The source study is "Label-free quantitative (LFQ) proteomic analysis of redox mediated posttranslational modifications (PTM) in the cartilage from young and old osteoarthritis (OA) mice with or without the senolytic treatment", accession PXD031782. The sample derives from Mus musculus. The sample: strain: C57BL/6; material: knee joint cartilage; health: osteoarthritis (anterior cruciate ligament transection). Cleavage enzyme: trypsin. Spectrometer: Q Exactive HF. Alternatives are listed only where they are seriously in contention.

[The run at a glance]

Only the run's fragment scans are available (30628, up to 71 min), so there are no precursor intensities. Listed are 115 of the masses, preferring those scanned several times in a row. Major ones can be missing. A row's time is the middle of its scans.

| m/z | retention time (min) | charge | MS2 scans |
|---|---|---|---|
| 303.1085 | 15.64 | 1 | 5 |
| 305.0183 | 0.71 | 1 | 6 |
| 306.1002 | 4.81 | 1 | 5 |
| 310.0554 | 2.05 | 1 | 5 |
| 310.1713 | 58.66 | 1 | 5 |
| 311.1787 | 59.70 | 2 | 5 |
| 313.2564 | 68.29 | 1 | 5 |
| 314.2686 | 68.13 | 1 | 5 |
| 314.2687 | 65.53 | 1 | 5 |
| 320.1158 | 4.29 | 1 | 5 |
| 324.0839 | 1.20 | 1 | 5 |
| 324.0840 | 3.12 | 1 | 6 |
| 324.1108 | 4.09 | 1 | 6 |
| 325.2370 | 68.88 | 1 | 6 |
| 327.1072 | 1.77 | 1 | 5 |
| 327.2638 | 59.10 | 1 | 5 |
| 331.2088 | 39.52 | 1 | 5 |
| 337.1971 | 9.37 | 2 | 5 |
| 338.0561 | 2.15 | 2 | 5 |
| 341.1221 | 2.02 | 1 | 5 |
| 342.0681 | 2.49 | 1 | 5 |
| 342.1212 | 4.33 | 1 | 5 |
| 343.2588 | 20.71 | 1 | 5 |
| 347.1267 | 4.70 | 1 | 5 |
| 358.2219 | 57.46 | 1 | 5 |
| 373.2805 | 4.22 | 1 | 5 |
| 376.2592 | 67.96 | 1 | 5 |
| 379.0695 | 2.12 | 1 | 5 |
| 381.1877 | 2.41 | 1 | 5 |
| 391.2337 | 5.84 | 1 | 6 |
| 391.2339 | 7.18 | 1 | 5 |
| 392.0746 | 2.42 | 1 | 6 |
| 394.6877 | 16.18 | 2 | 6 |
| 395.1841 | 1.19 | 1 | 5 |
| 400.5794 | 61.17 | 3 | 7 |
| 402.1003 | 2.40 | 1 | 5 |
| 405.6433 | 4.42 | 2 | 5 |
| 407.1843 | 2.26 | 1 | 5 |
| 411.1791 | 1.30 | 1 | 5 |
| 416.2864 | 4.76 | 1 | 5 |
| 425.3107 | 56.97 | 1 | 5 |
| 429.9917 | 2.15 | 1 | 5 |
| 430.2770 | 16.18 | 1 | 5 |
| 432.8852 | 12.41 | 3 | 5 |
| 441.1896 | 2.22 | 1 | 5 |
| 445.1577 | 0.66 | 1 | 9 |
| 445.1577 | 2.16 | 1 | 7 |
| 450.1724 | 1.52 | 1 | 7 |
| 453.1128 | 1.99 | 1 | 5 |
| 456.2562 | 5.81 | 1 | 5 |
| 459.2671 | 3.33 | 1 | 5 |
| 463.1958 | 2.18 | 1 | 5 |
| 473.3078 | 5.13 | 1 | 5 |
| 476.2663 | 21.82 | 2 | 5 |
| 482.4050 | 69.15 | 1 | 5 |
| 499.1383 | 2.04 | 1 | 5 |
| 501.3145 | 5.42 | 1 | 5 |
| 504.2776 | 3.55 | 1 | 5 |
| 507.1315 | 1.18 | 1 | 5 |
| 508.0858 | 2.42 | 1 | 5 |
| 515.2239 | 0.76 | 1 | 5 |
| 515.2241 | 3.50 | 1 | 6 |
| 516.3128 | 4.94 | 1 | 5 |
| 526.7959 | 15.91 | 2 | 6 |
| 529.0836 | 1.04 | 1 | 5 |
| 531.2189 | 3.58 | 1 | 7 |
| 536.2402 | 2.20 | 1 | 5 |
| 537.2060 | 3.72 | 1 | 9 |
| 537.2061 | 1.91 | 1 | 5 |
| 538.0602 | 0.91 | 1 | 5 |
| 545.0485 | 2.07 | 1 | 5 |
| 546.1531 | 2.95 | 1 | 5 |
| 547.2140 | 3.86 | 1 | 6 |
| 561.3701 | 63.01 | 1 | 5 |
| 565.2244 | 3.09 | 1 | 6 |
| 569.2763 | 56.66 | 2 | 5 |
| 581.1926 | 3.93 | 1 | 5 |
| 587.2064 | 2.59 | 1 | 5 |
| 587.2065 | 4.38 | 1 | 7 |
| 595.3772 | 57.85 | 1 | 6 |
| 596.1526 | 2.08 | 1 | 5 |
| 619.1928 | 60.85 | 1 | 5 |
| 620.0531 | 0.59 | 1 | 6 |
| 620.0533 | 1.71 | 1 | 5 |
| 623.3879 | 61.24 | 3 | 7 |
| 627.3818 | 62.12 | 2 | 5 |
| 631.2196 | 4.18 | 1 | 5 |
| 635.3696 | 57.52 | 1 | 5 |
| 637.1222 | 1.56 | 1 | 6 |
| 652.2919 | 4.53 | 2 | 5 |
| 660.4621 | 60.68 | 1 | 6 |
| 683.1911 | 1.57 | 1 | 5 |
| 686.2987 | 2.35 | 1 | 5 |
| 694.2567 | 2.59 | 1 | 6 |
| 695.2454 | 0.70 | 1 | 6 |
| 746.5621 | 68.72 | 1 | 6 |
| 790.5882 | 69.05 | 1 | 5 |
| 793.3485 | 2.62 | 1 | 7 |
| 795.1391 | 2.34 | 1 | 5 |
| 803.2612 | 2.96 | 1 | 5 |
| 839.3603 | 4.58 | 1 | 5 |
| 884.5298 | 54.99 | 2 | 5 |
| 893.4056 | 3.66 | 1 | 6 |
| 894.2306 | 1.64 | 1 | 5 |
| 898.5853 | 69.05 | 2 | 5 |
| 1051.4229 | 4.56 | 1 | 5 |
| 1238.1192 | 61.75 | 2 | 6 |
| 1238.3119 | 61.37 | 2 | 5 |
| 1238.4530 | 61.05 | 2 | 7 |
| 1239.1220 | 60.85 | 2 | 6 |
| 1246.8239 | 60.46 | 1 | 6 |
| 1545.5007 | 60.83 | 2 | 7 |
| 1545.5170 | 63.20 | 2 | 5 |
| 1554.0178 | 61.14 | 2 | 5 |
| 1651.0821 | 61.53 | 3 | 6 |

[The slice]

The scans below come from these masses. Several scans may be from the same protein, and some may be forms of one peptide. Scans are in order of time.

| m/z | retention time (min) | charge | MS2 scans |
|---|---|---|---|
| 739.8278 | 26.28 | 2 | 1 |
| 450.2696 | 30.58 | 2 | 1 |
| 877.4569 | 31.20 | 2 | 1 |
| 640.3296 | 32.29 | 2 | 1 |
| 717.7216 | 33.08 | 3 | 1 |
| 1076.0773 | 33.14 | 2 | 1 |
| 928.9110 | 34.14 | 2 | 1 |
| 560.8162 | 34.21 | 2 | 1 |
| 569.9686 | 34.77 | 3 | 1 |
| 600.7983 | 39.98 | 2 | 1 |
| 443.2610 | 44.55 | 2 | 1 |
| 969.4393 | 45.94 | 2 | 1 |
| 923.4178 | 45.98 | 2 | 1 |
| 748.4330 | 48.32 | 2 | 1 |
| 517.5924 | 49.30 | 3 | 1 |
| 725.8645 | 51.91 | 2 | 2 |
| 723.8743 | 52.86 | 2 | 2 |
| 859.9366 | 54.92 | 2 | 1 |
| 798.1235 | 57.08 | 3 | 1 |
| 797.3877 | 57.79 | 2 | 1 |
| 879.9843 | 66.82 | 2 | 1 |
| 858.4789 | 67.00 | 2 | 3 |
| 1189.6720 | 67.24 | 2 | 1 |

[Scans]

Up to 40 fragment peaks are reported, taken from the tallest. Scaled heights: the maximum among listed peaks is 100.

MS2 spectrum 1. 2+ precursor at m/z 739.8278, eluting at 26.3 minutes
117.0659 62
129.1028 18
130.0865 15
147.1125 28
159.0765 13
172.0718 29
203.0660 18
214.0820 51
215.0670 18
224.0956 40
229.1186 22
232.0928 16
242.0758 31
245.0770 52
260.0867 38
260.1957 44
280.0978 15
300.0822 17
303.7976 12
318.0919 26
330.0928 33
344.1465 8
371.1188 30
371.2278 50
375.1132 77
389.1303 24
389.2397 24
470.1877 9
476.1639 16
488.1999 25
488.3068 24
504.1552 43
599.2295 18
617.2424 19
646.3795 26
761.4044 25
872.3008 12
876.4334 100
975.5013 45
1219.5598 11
Peptide call: (+57.02)-SDDEVDDSAVELK
Confidence in the match: 0.75
Not ruled out: -
Ion assignments:
117.0659 62 a1
129.1028 18 y1-H2O
130.0865 15 y1-NH3
147.1125 28 y1
159.0765 13 int(SA)
172.0718 29 n/a
203.0660 18 int(DS)
214.0820 51 n/a
215.0670 18 n/a
224.0956 40 n/a
229.1186 22 int(EV)
232.0928 16 a2
242.0758 31 b2-H2O
245.0770 52 int(DE)
260.0867 38 b2
260.1957 44 y2
280.0978 15 n/a
300.0822 17 int(DDS-H2O)
303.7976 12 n/a
318.0919 26 int(DDS)
330.0928 33 n/a
344.1465 8 int(DEV)
371.1188 30 n/a
371.2278 50 y3-H2O
375.1132 77 b3
389.1303 24 int(DDSA)
389.2397 24 y3
470.1877 9 n/a
476.1639 16 a4
488.1999 25 n/a
488.3068 24 y4
504.1552 43 b4
599.2295 18 n/a
617.2424 19 n/a
646.3795 26 y6
761.4044 25 y7
872.3008 12 n/a
876.4334 100 y8
975.5013 45 y9
1219.5598 11 y11

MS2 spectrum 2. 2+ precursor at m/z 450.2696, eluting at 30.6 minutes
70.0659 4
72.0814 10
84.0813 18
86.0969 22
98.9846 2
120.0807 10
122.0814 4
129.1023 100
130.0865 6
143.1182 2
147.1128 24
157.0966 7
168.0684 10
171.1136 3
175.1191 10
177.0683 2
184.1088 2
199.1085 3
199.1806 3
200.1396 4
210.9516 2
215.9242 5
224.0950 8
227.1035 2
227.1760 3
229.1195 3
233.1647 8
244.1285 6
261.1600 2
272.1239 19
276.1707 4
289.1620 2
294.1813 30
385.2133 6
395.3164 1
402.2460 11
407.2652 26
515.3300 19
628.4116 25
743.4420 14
Peptide call: (+57.02)-VDIILNR
Confidence in the match: 0.85
Not ruled out: -
Ion assignments:
70.0659 4 n/a
72.0814 10 immonium V
84.0813 18 n/a
86.0969 22 immonium L/I
98.9846 2 n/a
120.0807 10 n/a
122.0814 4 n/a
129.1023 100 a1
130.0865 6 n/a
143.1182 2 n/a
147.1128 24 n/a
157.0966 7 b1
168.0684 10 n/a
171.1136 3 n/a
175.1191 10 y1
177.0683 2 n/a
184.1088 2 n/a
199.1085 3 n/a
199.1806 3 int(II-CO)
200.1396 4 n/a
210.9516 2 n/a
215.9242 5 n/a
224.0950 8 n/a
227.1035 2 n/a
227.1760 3 int(II)
229.1195 3 int(DI)
233.1647 8 n/a
244.1285 6 a2
261.1600 2 n/a
272.1239 19 b2
276.1707 4 n/a
289.1620 2 y2
294.1813 30 n/a
385.2133 6 n/a
395.3164 1 n/a
402.2460 11 y3
407.2652 26 n/a
515.3300 19 y4
628.4116 25 y5
743.4420 14 y6

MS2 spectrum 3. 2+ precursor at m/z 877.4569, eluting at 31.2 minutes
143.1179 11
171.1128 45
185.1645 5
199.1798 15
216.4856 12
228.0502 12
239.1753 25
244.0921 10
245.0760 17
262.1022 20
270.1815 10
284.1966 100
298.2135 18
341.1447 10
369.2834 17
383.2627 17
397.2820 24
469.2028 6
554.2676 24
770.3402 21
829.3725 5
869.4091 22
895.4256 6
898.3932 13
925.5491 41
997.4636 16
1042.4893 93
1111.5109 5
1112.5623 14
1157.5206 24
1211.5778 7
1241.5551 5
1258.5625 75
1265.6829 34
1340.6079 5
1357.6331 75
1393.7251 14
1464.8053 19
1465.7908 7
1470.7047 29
Peptide call: VAIIVTDGRPQDQVNE
Confidence in the match: 0.99
Not ruled out: -
Ion assignments:
143.1179 11 a2
171.1128 45 b2
185.1645 5 n/a
199.1798 15 n/a
216.4856 12 n/a
228.0502 12 n/a
239.1753 25 n/a
244.0921 10 y2-H2O
245.0760 17 y2-NH3
262.1022 20 y2
270.1815 10 n/a
284.1966 100 b3
298.2135 18 int(AII)
341.1447 10 int(PQD)
369.2834 17 a4
383.2627 17 n/a
397.2820 24 b4
469.2028 6 int(PQDQ)
554.2676 24 n/a
770.3402 21 n/a
829.3725 5 y7
869.4091 22 n/a
895.4256 6 n/a
898.3932 13 n/a
925.5491 41 b9
997.4636 16 n/a
1042.4893 93 y9
1111.5109 5 n/a
1112.5623 14 n/a
1157.5206 24 y10
1211.5778 7 n/a
1241.5551 5 y11-NH3
1258.5625 75 y11
1265.6829 34 b12
1340.6079 5 y12-NH3
1357.6331 75 y12
1393.7251 14 b13
1464.8053 19 n/a
1465.7908 7 n/a
1470.7047 29 y13

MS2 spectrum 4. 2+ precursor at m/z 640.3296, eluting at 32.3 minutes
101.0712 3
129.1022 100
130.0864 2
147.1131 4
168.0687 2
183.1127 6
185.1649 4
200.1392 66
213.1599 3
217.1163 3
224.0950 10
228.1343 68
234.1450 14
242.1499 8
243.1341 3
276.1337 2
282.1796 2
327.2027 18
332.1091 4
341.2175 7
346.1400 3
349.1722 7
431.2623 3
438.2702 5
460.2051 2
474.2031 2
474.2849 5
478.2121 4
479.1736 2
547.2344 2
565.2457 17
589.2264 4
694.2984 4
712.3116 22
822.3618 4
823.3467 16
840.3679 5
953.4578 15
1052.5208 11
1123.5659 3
Peptide call: (+57.02)-VAVIQFSEDSK
Confidence in the match: 0.90
Not ruled out: -
Ion assignments:
101.0712 3 immonium Q
129.1022 100 a1
130.0864 2 y1-NH3
147.1131 4 y1
168.0687 2 n/a
183.1127 6 n/a
185.1649 4 int(VI-CO)
200.1392 66 a2
213.1599 3 int(VI)
217.1163 3 y2-NH3
224.0950 10 n/a
228.1343 68 b2
234.1450 14 y2
242.1499 8 int(IQ)
243.1341 3 n/a
276.1337 2 int(QF)
282.1796 2 n/a
327.2027 18 b3
332.1091 4 int(SED)
341.2175 7 int(VIQ)
346.1400 3 n/a
349.1722 7 y3
431.2623 3 n/a
438.2702 5 n/a
460.2051 2 y4-H2O
474.2031 2 n/a
474.2849 5 n/a
478.2121 4 y4
479.1736 2 int(FSED)
547.2344 2 y5-H2O
565.2457 17 y5
589.2264 4 n/a
694.2984 4 y6-H2O
712.3116 22 y6
822.3618 4 y7-H2O
823.3467 16 y7-NH3
840.3679 5 y7
953.4578 15 y8
1052.5208 11 y9
1123.5659 3 y10

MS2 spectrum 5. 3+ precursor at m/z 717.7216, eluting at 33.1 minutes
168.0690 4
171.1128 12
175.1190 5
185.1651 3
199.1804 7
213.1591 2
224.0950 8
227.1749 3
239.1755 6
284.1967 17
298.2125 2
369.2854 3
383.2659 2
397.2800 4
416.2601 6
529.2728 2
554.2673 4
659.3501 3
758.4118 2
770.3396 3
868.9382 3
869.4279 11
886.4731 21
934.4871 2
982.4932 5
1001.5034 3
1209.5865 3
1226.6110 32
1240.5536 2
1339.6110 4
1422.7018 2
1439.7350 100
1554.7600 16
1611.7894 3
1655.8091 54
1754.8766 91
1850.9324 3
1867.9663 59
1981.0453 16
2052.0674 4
Against scan 3, the neutral mass is about 397.24 Da heavier. Recurring here: scan 3's b2, b3 and b4. Moved by the same mass: that scan's y2 to 659.35 (y6 here), y7 to 1226.61 (y11 here), y9 to 1439.74 (y13 here), y10 to 1554.76 (y14 here), y11 to 1655.81 (y15 here).
Peptide call: VAIIVTDGRPQDQVNEVAAR
Confidence in the match: 0.99
Not ruled out: -
Ion assignments:
168.0690 4 n/a
171.1128 12 b2
175.1190 5 y1
185.1651 3 int(IV-CO)
199.1804 7 int(II-CO)
213.1591 2 int(IV)
224.0950 8 n/a
227.1749 3 int(II)
239.1755 6 n/a
284.1967 17 b3
298.2125 2 int(AII)
369.2854 3 a4
383.2659 2 n/a
397.2800 4 b4
416.2601 6 y4
529.2728 2 n/a
554.2673 4 n/a
659.3501 3 y6
758.4118 2 y7
770.3396 3 n/a
868.9382 3 y16-H2O^2
869.4279 11 y16-NH3^2
886.4731 21 y8
934.4871 2 y17^2
982.4932 5 n/a
1001.5034 3 y9
1209.5865 3 y11-NH3
1226.6110 32 y11
1240.5536 2 n/a
1339.6110 4 n/a
1422.7018 2 y13-NH3
1439.7350 100 y13
1554.7600 16 y14
1611.7894 3 n/a
1655.8091 54 y15
1754.8766 91 y16
1850.9324 3 y17-NH3
1867.9663 59 y17
1981.0453 16 y18
2052.0674 4 y19

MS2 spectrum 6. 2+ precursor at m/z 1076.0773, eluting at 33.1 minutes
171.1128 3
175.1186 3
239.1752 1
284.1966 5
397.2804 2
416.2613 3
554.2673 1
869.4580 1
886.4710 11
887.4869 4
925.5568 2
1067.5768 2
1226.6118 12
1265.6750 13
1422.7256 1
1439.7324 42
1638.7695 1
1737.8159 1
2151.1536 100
The same neutral mass as scan 5, in a different charge state and at about the same time. Shared peaks include that scan's b2, b3, b4, y1, y4, y8, y11 and y13.
Peptide call: VAIIVTDGRPQDQVNEVAAR
Confidence in the match: 0.90
Not ruled out: -
Ion assignments:
171.1128 3 b2
175.1186 3 y1
239.1752 1 n/a
284.1966 5 b3
397.2804 2 b4
416.2613 3 y4
554.2673 1 n/a
869.4580 1 n/a
886.4710 11 y8
887.4869 4 n/a
925.5568 2 n/a
1067.5768 2 n/a
1226.6118 12 y11
1265.6750 13 b12
1422.7256 1 n/a
1439.7324 42 y13
1638.7695 1 y15-NH3
1737.8159 1 n/a
2151.1536 100 prec

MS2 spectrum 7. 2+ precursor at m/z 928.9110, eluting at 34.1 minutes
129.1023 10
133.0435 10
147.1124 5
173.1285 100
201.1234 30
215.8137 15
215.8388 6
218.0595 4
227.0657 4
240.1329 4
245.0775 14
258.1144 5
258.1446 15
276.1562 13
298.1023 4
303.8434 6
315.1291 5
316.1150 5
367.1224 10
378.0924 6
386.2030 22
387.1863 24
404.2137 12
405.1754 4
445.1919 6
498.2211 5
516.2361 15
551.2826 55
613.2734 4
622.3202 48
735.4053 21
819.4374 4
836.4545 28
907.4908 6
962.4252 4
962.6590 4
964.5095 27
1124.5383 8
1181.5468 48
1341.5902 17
Peptide call: SIEDAC(+57.02)GC(+57.02)GATLAFQEK
Confidence in the match: 0.99
Not ruled out: -
Ion assignments:
129.1023 10 y1-H2O
133.0435 10 immonium C(cam)
147.1124 5 y1
173.1285 100 a2
201.1234 30 b2
215.8137 15 n/a
215.8388 6 n/a
218.0595 4 int(C(+57.02)G)
227.0657 4 int(ED-H2O)
240.1329 4 n/a
245.0775 14 int(ED)
258.1144 5 n/a
258.1446 15 y2-H2O
276.1562 13 y2
298.1023 4 int(EDA-H2O)
303.8434 6 n/a
315.1291 5 n/a
316.1150 5 int(EDA)
367.1224 10 n/a
378.0924 6 int(C(+57.02)GC(+57.02))
386.2030 22 y3-H2O
387.1863 24 y3-NH3
404.2137 12 y3
405.1754 4 int(FQE)
445.1919 6 b4
498.2211 5 b5-H2O
516.2361 15 b5
551.2826 55 y4
613.2734 4 n/a
622.3202 48 y5
735.4053 21 y6
819.4374 4 n/a
836.4545 28 y7
907.4908 6 y8
962.4252 4 n/a
962.6590 4 n/a
964.5095 27 y9
1124.5383 8 y10
1181.5468 48 y11
1341.5902 17 y12

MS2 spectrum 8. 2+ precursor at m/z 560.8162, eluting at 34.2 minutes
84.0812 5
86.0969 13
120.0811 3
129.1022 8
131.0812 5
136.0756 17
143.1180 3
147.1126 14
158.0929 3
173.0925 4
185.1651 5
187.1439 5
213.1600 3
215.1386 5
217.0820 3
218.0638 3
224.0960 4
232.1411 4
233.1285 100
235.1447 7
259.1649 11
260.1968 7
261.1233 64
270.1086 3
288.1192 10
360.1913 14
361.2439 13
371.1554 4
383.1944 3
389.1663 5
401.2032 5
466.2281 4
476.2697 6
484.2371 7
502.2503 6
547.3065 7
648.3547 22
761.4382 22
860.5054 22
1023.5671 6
Peptide call: PYVLTADTLK
Confidence in the match: 0.99
Not ruled out: -
Ion assignments:
84.0812 5 immonium K-NH3
86.0969 13 immonium L/I
120.0811 3 n/a
129.1022 8 y1-H2O
131.0812 5 n/a
136.0756 17 immonium Y
143.1180 3 n/a
147.1126 14 y1
158.0929 3 n/a
173.0925 4 int(TA)
185.1651 5 int(VL-CO)
187.1439 5 int(LT-CO)
213.1600 3 int(VL)
215.1386 5 int(LT)
217.0820 3 int(DT)
218.0638 3 n/a
224.0960 4 n/a
232.1411 4 n/a
233.1285 100 a2
235.1447 7 n/a
259.1649 11 n/a
260.1968 7 y2
261.1233 64 b2
270.1086 3 int(TAD-H2O)
288.1192 10 int(TAD)
360.1913 14 b3
361.2439 13 y3
371.1554 4 n/a
383.1944 3 n/a
389.1663 5 int(TADT)
401.2032 5 int(LTAD)
466.2281 4 n/a
476.2697 6 y4
484.2371 7 n/a
502.2503 6 n/a
547.3065 7 y5
648.3547 22 y6
761.4382 22 y7
860.5054 22 y8
1023.5671 6 y9

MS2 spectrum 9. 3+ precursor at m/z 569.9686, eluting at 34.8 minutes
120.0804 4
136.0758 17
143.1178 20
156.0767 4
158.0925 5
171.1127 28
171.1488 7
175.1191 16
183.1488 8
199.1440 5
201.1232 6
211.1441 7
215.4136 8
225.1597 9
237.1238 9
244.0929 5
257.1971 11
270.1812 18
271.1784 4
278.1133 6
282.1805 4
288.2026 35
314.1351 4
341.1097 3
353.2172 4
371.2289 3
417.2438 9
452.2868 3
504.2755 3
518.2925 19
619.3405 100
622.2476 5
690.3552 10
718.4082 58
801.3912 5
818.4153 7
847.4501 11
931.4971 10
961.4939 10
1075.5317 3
Peptide call: VAVVTYNNEVTTEIR
Confidence in the match: 0.98
Not ruled out: -
Ion assignments:
120.0804 4 n/a
136.0758 17 immonium Y
143.1178 20 a2
156.0767 4 n/a
158.0925 5 y1-NH3
171.1127 28 b2
171.1488 7 int(VV-CO)
175.1191 16 y1
183.1488 8 n/a
199.1440 5 int(VV)
201.1232 6 int(VT)
211.1441 7 n/a
215.4136 8 n/a
225.1597 9 n/a
237.1238 9 n/a
244.0929 5 int(NE)
257.1971 11 n/a
270.1812 18 b3
271.1784 4 y2-NH3
278.1133 6 int(YN)
282.1805 4 n/a
288.2026 35 y2
314.1351 4 n/a
341.1097 3 n/a
353.2172 4 n/a
371.2289 3 int(AVVT)
417.2438 9 y3
452.2868 3 b5-H2O
504.2755 3 n/a
518.2925 19 y4
619.3405 100 y5
622.2476 5 n/a
690.3552 10 n/a
718.4082 58 y6
801.3912 5 n/a
818.4153 7 n/a
847.4501 11 y7
931.4971 10 n/a
961.4939 10 y8
1075.5317 3 y9

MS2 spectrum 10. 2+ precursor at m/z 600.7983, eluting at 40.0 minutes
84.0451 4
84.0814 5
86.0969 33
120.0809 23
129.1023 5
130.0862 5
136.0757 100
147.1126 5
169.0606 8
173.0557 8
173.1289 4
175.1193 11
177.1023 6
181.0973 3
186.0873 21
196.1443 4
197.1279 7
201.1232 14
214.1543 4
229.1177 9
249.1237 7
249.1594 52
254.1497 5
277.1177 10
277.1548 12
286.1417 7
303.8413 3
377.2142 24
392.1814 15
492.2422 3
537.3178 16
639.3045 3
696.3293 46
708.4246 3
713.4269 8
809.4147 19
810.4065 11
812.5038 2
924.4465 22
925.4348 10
Peptide call: YLDIGFDTTR
Confidence in the match: 0.99
Not ruled out: -
Ion assignments:
84.0451 4 n/a
84.0814 5 n/a
86.0969 33 immonium L/I
120.0809 23 immonium F
129.1023 5 n/a
130.0862 5 n/a
136.0757 100 immonium Y
147.1126 5 n/a
169.0606 8 n/a
173.0557 8 n/a
173.1289 4 n/a
175.1193 11 y1
177.1023 6 n/a
181.0973 3 n/a
186.0873 21 n/a
196.1443 4 n/a
197.1279 7 n/a
201.1232 14 int(LD-CO)
214.1543 4 n/a
229.1177 9 int(LD)
249.1237 7 n/a
249.1594 52 a2
254.1497 5 n/a
277.1177 10 n/a
277.1548 12 b2
286.1417 7 int(DIG)
303.8413 3 n/a
377.2142 24 y3
392.1814 15 b3
492.2422 3 y4
537.3178 16 n/a
639.3045 3 y5
696.3293 46 y6
708.4246 3 n/a
713.4269 8 n/a
809.4147 19 y7
810.4065 11 n/a
812.5038 2 n/a
924.4465 22 y8
925.4348 10 b8

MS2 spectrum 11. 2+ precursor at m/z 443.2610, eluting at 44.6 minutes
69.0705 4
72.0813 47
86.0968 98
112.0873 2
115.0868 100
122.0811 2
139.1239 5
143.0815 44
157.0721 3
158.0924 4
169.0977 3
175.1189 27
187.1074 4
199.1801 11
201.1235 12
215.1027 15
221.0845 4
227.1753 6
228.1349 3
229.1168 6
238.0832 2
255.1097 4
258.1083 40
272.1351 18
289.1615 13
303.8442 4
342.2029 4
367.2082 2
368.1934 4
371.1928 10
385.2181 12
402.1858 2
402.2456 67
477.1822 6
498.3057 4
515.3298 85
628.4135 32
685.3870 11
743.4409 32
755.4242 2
Relative to scan 2, the neutral mass is about 14.02 Da lighter. Shared peaks include that scan's y1, y2, y3, y4, y5 and y6. Shifted by that mass: that scan's b1 to 143.08, b2 to 258.11.
Peptide call: (+43.01)-VDIILNR
Confidence in the match: 0.90
Not ruled out: -
Ion assignments:
69.0705 4 n/a
72.0813 47 immonium V
86.0968 98 immonium L/I
112.0873 2 immonium R-NH3
115.0868 100 a1
122.0811 2 n/a
139.1239 5 n/a
143.0815 44 b1
157.0721 3 n/a
158.0924 4 y1-NH3
169.0977 3 n/a
175.1189 27 y1
187.1074 4 n/a
199.1801 11 int(II-CO)
201.1235 12 int(DI-CO)
215.1027 15 n/a
221.0845 4 n/a
227.1753 6 int(II)
228.1349 3 int(LN)
229.1168 6 int(DI)
238.0832 2 n/a
255.1097 4 n/a
258.1083 40 b2
272.1351 18 y2-NH3
289.1615 13 y2
303.8442 4 n/a
342.2029 4 int(DII)
367.2082 2 n/a
368.1934 4 n/a
371.1928 10 b3
385.2181 12 y3-NH3
402.1858 2 n/a
402.2456 67 y3
477.1822 6 n/a
498.3057 4 y4-NH3
515.3298 85 y4
628.4135 32 y5
685.3870 11 n/a
743.4409 32 y6
755.4242 2 n/a

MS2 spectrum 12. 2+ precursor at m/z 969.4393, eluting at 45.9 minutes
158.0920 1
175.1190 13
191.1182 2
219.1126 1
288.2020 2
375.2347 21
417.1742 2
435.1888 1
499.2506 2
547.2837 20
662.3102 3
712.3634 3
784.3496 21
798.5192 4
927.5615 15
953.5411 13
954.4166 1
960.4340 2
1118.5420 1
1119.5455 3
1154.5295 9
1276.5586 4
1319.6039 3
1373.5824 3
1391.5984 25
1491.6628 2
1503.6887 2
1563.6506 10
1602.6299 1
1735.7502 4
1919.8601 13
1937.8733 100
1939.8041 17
Peptide call: FASEIVDTVYEDGDSIR plus a sodium ion in place of a proton (+21.982 Da), site not determined
Confidence in the match: 0.90
Not ruled out: -
Ion assignments:
158.0920 1 y1-NH3
175.1190 13 y1
191.1182 2 a2
219.1126 1 b2
288.2020 2 y2
375.2347 21 y3
417.1742 2 b4-H2O
435.1888 1 b4
499.2506 2 n/a
547.2837 20 y5
662.3102 3 y6
712.3634 3 n/a
784.3496 21 b7
798.5192 4 n/a
927.5615 15 n/a
953.5411 13 n/a
954.4166 1 y8
960.4340 2 prec-H2O^2
1118.5420 1 n/a
1119.5455 3 n/a
1154.5295 9 y10
1276.5586 4 n/a
1319.6039 3 n/a
1373.5824 3 b12-H2O
1391.5984 25 b12
1491.6628 2 n/a
1503.6887 2 y13
1563.6506 10 b14
1602.6299 1 n/a
1735.7502 4 n/a
1919.8601 13 n/a
1937.8733 100 prec
1939.8041 17 n/a

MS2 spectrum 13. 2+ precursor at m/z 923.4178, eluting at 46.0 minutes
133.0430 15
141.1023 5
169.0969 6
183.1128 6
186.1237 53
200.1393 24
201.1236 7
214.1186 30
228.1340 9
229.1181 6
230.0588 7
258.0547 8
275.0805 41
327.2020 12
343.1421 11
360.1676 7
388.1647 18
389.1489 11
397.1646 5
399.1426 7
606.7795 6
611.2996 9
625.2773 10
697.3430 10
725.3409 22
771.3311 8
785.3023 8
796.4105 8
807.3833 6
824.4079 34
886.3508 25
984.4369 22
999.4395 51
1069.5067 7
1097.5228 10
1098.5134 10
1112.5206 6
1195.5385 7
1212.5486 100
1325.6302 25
Peptide call: NVLTC(+57.02)HVC(+57.02)LDIC(+57.02)NID
Confidence in the match: 0.99
Not ruled out: -
Ion assignments:
133.0430 15 immonium C(cam)
141.1023 5 n/a
169.0969 6 n/a
183.1128 6 n/a
186.1237 53 a2
200.1393 24 int(NI-CO)
201.1236 7 n/a
214.1186 30 b2
228.1340 9 int(NI)
229.1181 6 y2-H2O
230.0588 7 n/a
258.0547 8 n/a
275.0805 41 int(C(+57.02)N)
327.2020 12 b3
343.1421 11 n/a
360.1676 7 n/a
388.1647 18 int(IC(+57.02)N)
389.1489 11 int(C(+57.02)LD)
397.1646 5 int(C(+57.02)HV)
399.1426 7 int(TC(+57.02)H)
606.7795 6 b10^2
611.2996 9 n/a
625.2773 10 n/a
697.3430 10 a6
725.3409 22 b6
771.3311 8 n/a
785.3023 8 n/a
796.4105 8 a7
807.3833 6 b7-NH3
824.4079 34 b7
886.3508 25 n/a
984.4369 22 b8
999.4395 51 n/a
1069.5067 7 n/a
1097.5228 10 b9
1098.5134 10 n/a
1112.5206 6 n/a
1195.5385 7 n/a
1212.5486 100 b10
1325.6302 25 b11

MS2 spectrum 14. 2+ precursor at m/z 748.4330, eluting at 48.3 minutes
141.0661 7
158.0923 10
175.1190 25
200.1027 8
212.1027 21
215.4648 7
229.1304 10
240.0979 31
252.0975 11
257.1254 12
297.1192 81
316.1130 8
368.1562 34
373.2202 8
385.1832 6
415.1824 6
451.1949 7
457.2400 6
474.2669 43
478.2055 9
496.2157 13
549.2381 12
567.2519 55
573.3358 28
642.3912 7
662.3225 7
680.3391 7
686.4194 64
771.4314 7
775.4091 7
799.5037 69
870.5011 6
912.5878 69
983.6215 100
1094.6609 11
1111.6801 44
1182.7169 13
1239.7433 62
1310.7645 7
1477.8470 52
Peptide call: unidentified

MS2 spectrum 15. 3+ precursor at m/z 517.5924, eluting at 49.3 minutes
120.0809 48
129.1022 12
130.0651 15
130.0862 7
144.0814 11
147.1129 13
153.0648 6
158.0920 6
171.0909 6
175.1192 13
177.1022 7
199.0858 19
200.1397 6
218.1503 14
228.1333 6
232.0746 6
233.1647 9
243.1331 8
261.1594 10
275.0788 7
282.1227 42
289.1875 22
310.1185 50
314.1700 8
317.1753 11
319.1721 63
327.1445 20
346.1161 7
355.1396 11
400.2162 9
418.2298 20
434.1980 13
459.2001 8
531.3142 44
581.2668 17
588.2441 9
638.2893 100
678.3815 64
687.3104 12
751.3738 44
Peptide call: AC(+57.02)NLEVILGFDGSR
Confidence in the match: 0.99
Not ruled out: -
Ion assignments:
120.0809 48 immonium F
129.1022 12 n/a
130.0651 15 n/a
130.0862 7 n/a
144.0814 11 n/a
147.1129 13 n/a
153.0648 6 n/a
158.0920 6 y1-NH3
171.0909 6 n/a
175.1192 13 y1
177.1022 7 n/a
199.0858 19 n/a
200.1397 6 int(NL-CO)
218.1503 14 n/a
228.1333 6 int(NL)
232.0746 6 b2
233.1647 9 n/a
243.1331 8 int(LE)
261.1594 10 n/a
275.0788 7 int(C(+57.02)N)
282.1227 42 n/a
289.1875 22 n/a
310.1185 50 n/a
314.1700 8 n/a
317.1753 11 n/a
319.1721 63 y3
327.1445 20 n/a
346.1161 7 b3
355.1396 11 n/a
400.2162 9 n/a
418.2298 20 n/a
434.1980 13 y4
459.2001 8 b4
531.3142 44 n/a
581.2668 17 y5
588.2441 9 b5
638.2893 100 y6
678.3815 64 n/a
687.3104 12 b6
751.3738 44 y7

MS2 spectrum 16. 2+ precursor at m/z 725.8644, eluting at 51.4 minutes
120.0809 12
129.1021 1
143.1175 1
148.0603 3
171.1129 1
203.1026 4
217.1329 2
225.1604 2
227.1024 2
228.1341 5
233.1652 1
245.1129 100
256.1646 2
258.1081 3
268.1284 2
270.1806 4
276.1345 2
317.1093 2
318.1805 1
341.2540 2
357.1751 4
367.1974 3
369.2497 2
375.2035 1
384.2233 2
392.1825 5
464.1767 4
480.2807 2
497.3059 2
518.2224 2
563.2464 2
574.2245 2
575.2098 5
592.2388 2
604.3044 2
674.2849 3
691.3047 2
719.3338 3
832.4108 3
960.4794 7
Peptide call: IGVVQFSNDVFPE
Confidence in the match: 0.99
Not ruled out: -
Ion assignments:
120.0809 12 immonium F
129.1021 1 n/a
143.1175 1 a2
148.0603 3 y1
171.1129 1 b2
203.1026 4 n/a
217.1329 2 n/a
225.1604 2 n/a
227.1024 2 y2-H2O
228.1341 5 int(VQ)
233.1652 1 n/a
245.1129 100 y2
256.1646 2 int(GVV)
258.1081 3 n/a
268.1284 2 n/a
270.1806 4 b3
276.1345 2 int(QF)
317.1093 2 int(SND)
318.1805 1 n/a
341.2540 2 a4
357.1751 4 n/a
367.1974 3 n/a
369.2497 2 b4
375.2035 1 int(VQF)
384.2233 2 int(GVVQ)
392.1825 5 y3
464.1767 4 int(FSND)
480.2807 2 b5-NH3
497.3059 2 b5
518.2224 2 n/a
563.2464 2 n/a
574.2245 2 n/a
575.2098 5 n/a
592.2388 2 n/a
604.3044 2 n/a
674.2849 3 n/a
691.3047 2 n/a
719.3338 3 n/a
832.4108 3 n/a
960.4794 7 b9

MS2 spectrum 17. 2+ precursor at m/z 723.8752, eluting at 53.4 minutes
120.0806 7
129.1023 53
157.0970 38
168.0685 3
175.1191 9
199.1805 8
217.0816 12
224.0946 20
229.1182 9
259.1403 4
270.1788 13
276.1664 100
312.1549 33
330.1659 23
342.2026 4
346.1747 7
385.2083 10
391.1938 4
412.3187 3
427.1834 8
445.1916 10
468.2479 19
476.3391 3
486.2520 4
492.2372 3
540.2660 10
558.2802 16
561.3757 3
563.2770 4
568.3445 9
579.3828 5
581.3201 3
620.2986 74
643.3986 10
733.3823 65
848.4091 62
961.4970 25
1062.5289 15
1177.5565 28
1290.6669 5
Peptide call: (+43.01)-IIDTLDIGATDTR
Confidence in the match: 0.90
Not ruled out: -
Ion assignments:
120.0806 7 n/a
129.1023 53 a1
157.0970 38 b1
168.0685 3 n/a
175.1191 9 y1
199.1805 8 n/a
217.0816 12 int(DT)
224.0946 20 n/a
229.1182 9 int(ID)
259.1403 4 y2-NH3
270.1788 13 b2
276.1664 100 y2
312.1549 33 int(IDT-H2O)
330.1659 23 int(IDT)
342.2026 4 int(LDI)
346.1747 7 n/a
385.2083 10 b3
391.1938 4 y3
412.3187 3 n/a
427.1834 8 n/a
445.1916 10 int(DTLD)
468.2479 19 b4-H2O
476.3391 3 n/a
486.2520 4 b4
492.2372 3 y4
540.2660 10 n/a
558.2802 16 n/a
561.3757 3 n/a
563.2770 4 y5
568.3445 9 n/a
579.3828 5 n/a
581.3201 3 b5-H2O
620.2986 74 y6
643.3986 10 n/a
733.3823 65 y7
848.4091 62 y8
961.4970 25 y9
1062.5289 15 y10
1177.5565 28 y11
1290.6669 5 y12

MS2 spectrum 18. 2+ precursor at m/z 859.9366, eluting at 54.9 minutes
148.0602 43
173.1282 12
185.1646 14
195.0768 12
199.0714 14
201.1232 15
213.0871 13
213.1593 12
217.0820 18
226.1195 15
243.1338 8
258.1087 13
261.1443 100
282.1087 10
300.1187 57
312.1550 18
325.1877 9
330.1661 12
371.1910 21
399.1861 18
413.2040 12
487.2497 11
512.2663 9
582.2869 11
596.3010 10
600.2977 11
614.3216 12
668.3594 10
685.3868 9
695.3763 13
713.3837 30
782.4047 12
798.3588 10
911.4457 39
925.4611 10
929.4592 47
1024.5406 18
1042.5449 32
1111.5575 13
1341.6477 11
Peptide call: VGSVQELSELSETVLE
Confidence in the match: 0.90
Not ruled out: -
Ion assignments:
148.0602 43 y1
173.1282 12 int(LS-CO)
185.1646 14 int(VL-CO)
195.0768 12 n/a
199.0714 14 int(SE-H2O)
201.1232 15 int(LS)
213.0871 13 n/a
213.1593 12 int(VL)
217.0820 18 int(SE)
226.1195 15 b3-H2O
243.1338 8 y2-H2O
258.1087 13 int(QE)
261.1443 100 y2
282.1087 10 n/a
300.1187 57 n/a
312.1550 18 int(ELS-H2O)
325.1877 9 b4-H2O
330.1661 12 int(ELS)
371.1910 21 int(QEL)
399.1861 18 n/a
413.2040 12 n/a
487.2497 11 n/a
512.2663 9 n/a
582.2869 11 b6-H2O
596.3010 10 n/a
600.2977 11 b6
614.3216 12 n/a
668.3594 10 n/a
685.3868 9 a7
695.3763 13 b7-H2O
713.3837 30 b7
782.4047 12 b8-H2O
798.3588 10 n/a
911.4457 39 b9-H2O
925.4611 10 n/a
929.4592 47 b9
1024.5406 18 b10-H2O
1042.5449 32 b10
1111.5575 13 b11-H2O
1341.6477 11 b13-H2O

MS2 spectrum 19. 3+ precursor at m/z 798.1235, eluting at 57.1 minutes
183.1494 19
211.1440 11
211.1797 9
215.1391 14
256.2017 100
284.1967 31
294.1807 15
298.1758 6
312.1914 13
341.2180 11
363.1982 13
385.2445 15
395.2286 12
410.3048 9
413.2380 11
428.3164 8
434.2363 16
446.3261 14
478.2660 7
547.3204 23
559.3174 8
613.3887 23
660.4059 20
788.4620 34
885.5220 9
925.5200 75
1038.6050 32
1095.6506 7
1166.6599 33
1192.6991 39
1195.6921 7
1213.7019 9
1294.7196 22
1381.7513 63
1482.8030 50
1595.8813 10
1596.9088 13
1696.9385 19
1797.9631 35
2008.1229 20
Peptide call: (+57.02)-LLTPITTLTSQQIHQILASTR
Confidence in the match: 0.70
Not ruled out: -
Ion assignments:
183.1494 19 int(PI-CO)
211.1440 11 int(PI)
211.1797 9 n/a
215.1391 14 int(LT)
256.2017 100 a2
284.1967 31 b2
294.1807 15 int(LTP-H2O)
298.1758 6 n/a
312.1914 13 int(LTP)
341.2180 11 n/a
363.1982 13 y3
385.2445 15 b3
395.2286 12 n/a
410.3048 9 n/a
413.2380 11 int(TPIT)
428.3164 8 n/a
434.2363 16 y4
446.3261 14 n/a
478.2660 7 n/a
547.3204 23 y5
559.3174 8 n/a
613.3887 23 n/a
660.4059 20 y6
788.4620 34 y7
885.5220 9 n/a
925.5200 75 y8
1038.6050 32 y9
1095.6506 7 n/a
1166.6599 33 y10
1192.6991 39 n/a
1195.6921 7 n/a
1213.7019 9 n/a
1294.7196 22 y11
1381.7513 63 y12
1482.8030 50 y13
1595.8813 10 y14
1596.9088 13 n/a
1696.9385 19 y15
1797.9631 35 y16
2008.1229 20 y18

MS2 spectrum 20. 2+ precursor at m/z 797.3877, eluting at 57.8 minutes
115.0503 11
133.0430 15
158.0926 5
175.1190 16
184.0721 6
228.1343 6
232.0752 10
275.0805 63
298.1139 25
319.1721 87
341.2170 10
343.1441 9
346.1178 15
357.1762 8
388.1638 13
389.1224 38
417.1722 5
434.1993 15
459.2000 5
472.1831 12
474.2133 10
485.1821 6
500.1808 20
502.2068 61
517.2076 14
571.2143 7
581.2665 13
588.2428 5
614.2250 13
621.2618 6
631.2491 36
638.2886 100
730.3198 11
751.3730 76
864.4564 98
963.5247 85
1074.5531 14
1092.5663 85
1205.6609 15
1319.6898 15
Compared with scan 15, the neutral mass is about 43.01 Da heavier. Recurring here: scan 15's y1, y3, y4, y5, y6 and y7. Moved by the same mass: scan 15's b2 to 275.08, b3 to 389.12, b4 to 502.21, b5 to 631.25, b6 to 730.32.
Peptide call: (+43.01)-AC(+57.02)NLEVILGFDGSR
Confidence in the match: 0.90
Not ruled out: -
Ion assignments:
115.0503 11 b1
133.0430 15 immonium C(cam)
158.0926 5 y1-NH3
175.1190 16 y1
184.0721 6 n/a
228.1343 6 int(NL)
232.0752 10 n/a
275.0805 63 b2
298.1139 25 n/a
319.1721 87 y3
341.2170 10 n/a
343.1441 9 n/a
346.1178 15 n/a
357.1762 8 int(NLE)
388.1638 13 int(C(+57.02)NL)
389.1224 38 b3
417.1722 5 y4-NH3
434.1993 15 y4
459.2000 5 n/a
472.1831 12 n/a
474.2133 10 a4
485.1821 6 b4-NH3
500.1808 20 n/a
502.2068 61 b4
517.2076 14 int(C(+57.02)NLE)
571.2143 7 n/a
581.2665 13 y5
588.2428 5 n/a
614.2250 13 b5-NH3
621.2618 6 y6-NH3
631.2491 36 b5
638.2886 100 y6
730.3198 11 b6
751.3730 76 y7
864.4564 98 y8
963.5247 85 y9
1074.5531 14 y10-H2O
1092.5663 85 y10
1205.6609 15 y11
1319.6898 15 y12

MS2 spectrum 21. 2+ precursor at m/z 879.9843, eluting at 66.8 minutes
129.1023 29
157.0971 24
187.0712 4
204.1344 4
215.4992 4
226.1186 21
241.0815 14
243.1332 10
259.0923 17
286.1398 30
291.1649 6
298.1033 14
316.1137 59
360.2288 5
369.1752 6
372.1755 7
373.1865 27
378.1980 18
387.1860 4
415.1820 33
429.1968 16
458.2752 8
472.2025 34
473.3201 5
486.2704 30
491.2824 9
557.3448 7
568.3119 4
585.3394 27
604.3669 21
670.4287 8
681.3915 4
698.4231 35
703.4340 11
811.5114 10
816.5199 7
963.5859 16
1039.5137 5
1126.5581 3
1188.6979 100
Peptide call: (+43.01)-IEEGVPQFLVLISSGK
Confidence in the match: 0.90
Not ruled out: -
Ion assignments:
129.1023 29 a1
157.0971 24 b1
187.0712 4 int(EG)
204.1344 4 y2
215.4992 4 n/a
226.1186 21 int(PQ)
241.0815 14 int(EE-H2O)
243.1332 10 n/a
259.0923 17 int(EE)
286.1398 30 b2
291.1649 6 y3
298.1033 14 int(EEG-H2O)
316.1137 59 int(EEG)
360.2288 5 int(FLV)
369.1752 6 n/a
372.1755 7 n/a
373.1865 27 int(PQF)
378.1980 18 y4
387.1860 4 a3
415.1820 33 b3
429.1968 16 n/a
458.2752 8 n/a
472.2025 34 b4
473.3201 5 n/a
486.2704 30 int(PQFL)
491.2824 9 y5
557.3448 7 n/a
568.3119 4 n/a
585.3394 27 int(PQFLV)
604.3669 21 y6
670.4287 8 n/a
681.3915 4 n/a
698.4231 35 int(PQFLVL)
703.4340 11 y7
811.5114 10 n/a
816.5199 7 y8
963.5859 16 y9
1039.5137 5 b9-NH3
1126.5581 3 n/a
1188.6979 100 y11

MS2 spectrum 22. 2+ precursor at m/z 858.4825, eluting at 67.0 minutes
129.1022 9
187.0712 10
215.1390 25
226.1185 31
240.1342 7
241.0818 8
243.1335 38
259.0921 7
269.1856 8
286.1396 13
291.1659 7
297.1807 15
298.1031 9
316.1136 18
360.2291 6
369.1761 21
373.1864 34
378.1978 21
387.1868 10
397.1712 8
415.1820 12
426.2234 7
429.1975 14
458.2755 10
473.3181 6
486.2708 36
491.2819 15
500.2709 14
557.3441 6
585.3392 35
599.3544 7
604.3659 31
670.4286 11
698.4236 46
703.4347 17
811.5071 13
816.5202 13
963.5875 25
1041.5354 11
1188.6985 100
Against scan 21, this peptide measures about 43.00 Da lighter. Shared peaks include that scan's y3, y4, y5, y6, y7, y8, y9 and y11. Moved by the same mass: scan 21's b2 to 243.13, b4 to 429.20.
Peptide call: IEEGVPQFLVLISSGK
Confidence in the match: 0.99
Not ruled out: -
Ion assignments:
129.1022 9 y1-H2O
187.0712 10 int(EG)
215.1390 25 a2
226.1185 31 int(PQ)
240.1342 7 n/a
241.0818 8 int(EE-H2O)
243.1335 38 b2
259.0921 7 int(EE)
269.1856 8 n/a
286.1396 13 int(EGV)
291.1659 7 y3
297.1807 15 n/a
298.1031 9 int(EEG-H2O)
316.1136 18 int(EEG)
360.2291 6 int(FLV)
369.1761 21 n/a
373.1864 34 int(PQF)
378.1978 21 y4
387.1868 10 n/a
397.1712 8 n/a
415.1820 12 int(EEGV)
426.2234 7 n/a
429.1975 14 b4
458.2755 10 n/a
473.3181 6 n/a
486.2708 36 int(PQFL)
491.2819 15 y5
500.2709 14 n/a
557.3441 6 n/a
585.3392 35 int(PQFLV)
599.3544 7 n/a
604.3659 31 y6
670.4286 11 n/a
698.4236 46 int(PQFLVL)
703.4347 17 y7
811.5071 13 n/a
816.5202 13 y8
963.5875 25 y9
1041.5354 11 n/a
1188.6985 100 y11

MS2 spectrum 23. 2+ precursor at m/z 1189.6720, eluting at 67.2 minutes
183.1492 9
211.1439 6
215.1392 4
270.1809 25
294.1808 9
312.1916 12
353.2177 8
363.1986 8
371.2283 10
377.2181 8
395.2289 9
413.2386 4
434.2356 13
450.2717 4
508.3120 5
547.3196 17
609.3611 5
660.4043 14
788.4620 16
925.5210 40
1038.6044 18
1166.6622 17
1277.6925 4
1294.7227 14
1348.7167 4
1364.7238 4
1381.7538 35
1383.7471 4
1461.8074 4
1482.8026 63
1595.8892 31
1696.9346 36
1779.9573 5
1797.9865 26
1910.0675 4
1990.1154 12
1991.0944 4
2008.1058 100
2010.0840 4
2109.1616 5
Peptide call: (+43.01)-LLTPITTLTSQQIHQILASTR
Confidence in the match: 0.85
Not ruled out: -
Ion assignments:
183.1492 9 int(PI-CO)
211.1439 6 int(PI)
215.1392 4 int(LT)
270.1809 25 b2
294.1808 9 int(LTP-H2O)
312.1916 12 int(LTP)
353.2177 8 b3-H2O
363.1986 8 y3
371.2283 10 b3
377.2181 8 n/a
395.2289 9 n/a
413.2386 4 int(TPIT)
434.2356 13 y4
450.2717 4 b4-H2O
508.3120 5 n/a
547.3196 17 y5
609.3611 5 n/a
660.4043 14 y6
788.4620 16 y7
925.5210 40 y8
1038.6044 18 y9
1166.6622 17 y10
1277.6925 4 y11-NH3
1294.7227 14 y11
1348.7167 4 n/a
1364.7238 4 y12-NH3
1381.7538 35 y12
1383.7471 4 n/a
1461.8074 4 n/a
1482.8026 63 y13
1595.8892 31 y14
1696.9346 36 y15
1779.9573 5 y16-H2O
1797.9865 26 y16
1910.0675 4 n/a
1990.1154 12 y18-H2O
1991.0944 4 y18-NH3
2008.1058 100 y18
2010.0840 4 n/a
2109.1616 5 y19

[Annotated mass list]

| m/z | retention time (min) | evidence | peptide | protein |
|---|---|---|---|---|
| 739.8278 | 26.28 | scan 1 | (+57.02)-SDDEVDDSAVELK (uncertain) | Col6a3, if the peptide is right |
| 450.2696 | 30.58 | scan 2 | (+57.02)-VDIILNR | Col6a3 |
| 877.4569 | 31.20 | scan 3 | VAIIVTDGRPQDQVNE | Matn3 |
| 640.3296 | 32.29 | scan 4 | (+57.02)-VAVIQFSEDSK | Col6a3 |
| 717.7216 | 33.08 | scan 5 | VAIIVTDGRPQDQVNEVAAR | Matn3 |
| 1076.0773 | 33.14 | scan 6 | VAIIVTDGRPQDQVNEVAAR | Matn3 |
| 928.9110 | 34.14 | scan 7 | SIEDAC(+57.02)GC(+57.02)GATLAFQEK | Matn3 |
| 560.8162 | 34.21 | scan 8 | PYVLTADTLK | Col6a3 |
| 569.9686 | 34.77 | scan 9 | VAVVTYNNEVTTEIR | Col6a3 |
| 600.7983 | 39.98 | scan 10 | YLDIGFDTTR | Col6a3 |
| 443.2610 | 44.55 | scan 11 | (+43.01)-VDIILNR | Col6a3 |
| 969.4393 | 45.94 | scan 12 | FASEIVDTVYEDGDSIR, carrying a sodium ion in place of a proton (+21.982 Da) at an undetermined site | Col6a3 |
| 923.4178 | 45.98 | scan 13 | NVLTC(+57.02)HVC(+57.02)LDIC(+57.02)NID | Col6a3 |
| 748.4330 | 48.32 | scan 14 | unlabelled | - |
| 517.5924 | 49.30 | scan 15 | AC(+57.02)NLEVILGFDGSR | Col6a3 |
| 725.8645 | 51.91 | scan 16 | IGVVQFSNDVFPE | Col6a3 |
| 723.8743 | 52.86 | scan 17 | (+43.01)-IIDTLDIGATDTR | Matn3 |
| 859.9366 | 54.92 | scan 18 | VGSVQELSELSETVLE | Col6a3 |
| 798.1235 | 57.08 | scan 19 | (+57.02)-LLTPITTLTSQQIHQILASTR (uncertain) | Col6a3, if the peptide is right |
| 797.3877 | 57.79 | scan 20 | (+43.01)-AC(+57.02)NLEVILGFDGSR | Col6a3 |
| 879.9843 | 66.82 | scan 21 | (+43.01)-IEEGVPQFLVLISSGK | Col6a3 |
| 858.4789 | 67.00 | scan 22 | IEEGVPQFLVLISSGK | Col6a3 |
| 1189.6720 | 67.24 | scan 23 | (+43.01)-LLTPITTLTSQQIHQILASTR | Col6a3 |

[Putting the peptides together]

- Scans 2, 4, 8, 9, 10, 11, 12, 13, 15, 16, 18, 20, 21, 22 and 23: 12 peptides of Collagen alpha-3(VI) chain (Col6a3, E9PWQ3). These scans cover residues 1258-1278, 1329-1344, 1401-1421, 1472-1484, 1658-1674, 1796-1811, 1831-1844, 1859-1865, 1919-1928, 2442-2456 and 2577-2591 of its 3284 residues. Scans 1 and 19 may belong here too.
- Scans 3, 5, 6, 7 and 17: 4 peptides of Matrilin-3 (Matn3, O35701). These scans cover residues 104-116, 185-204 and 436-452 of its 481 residues.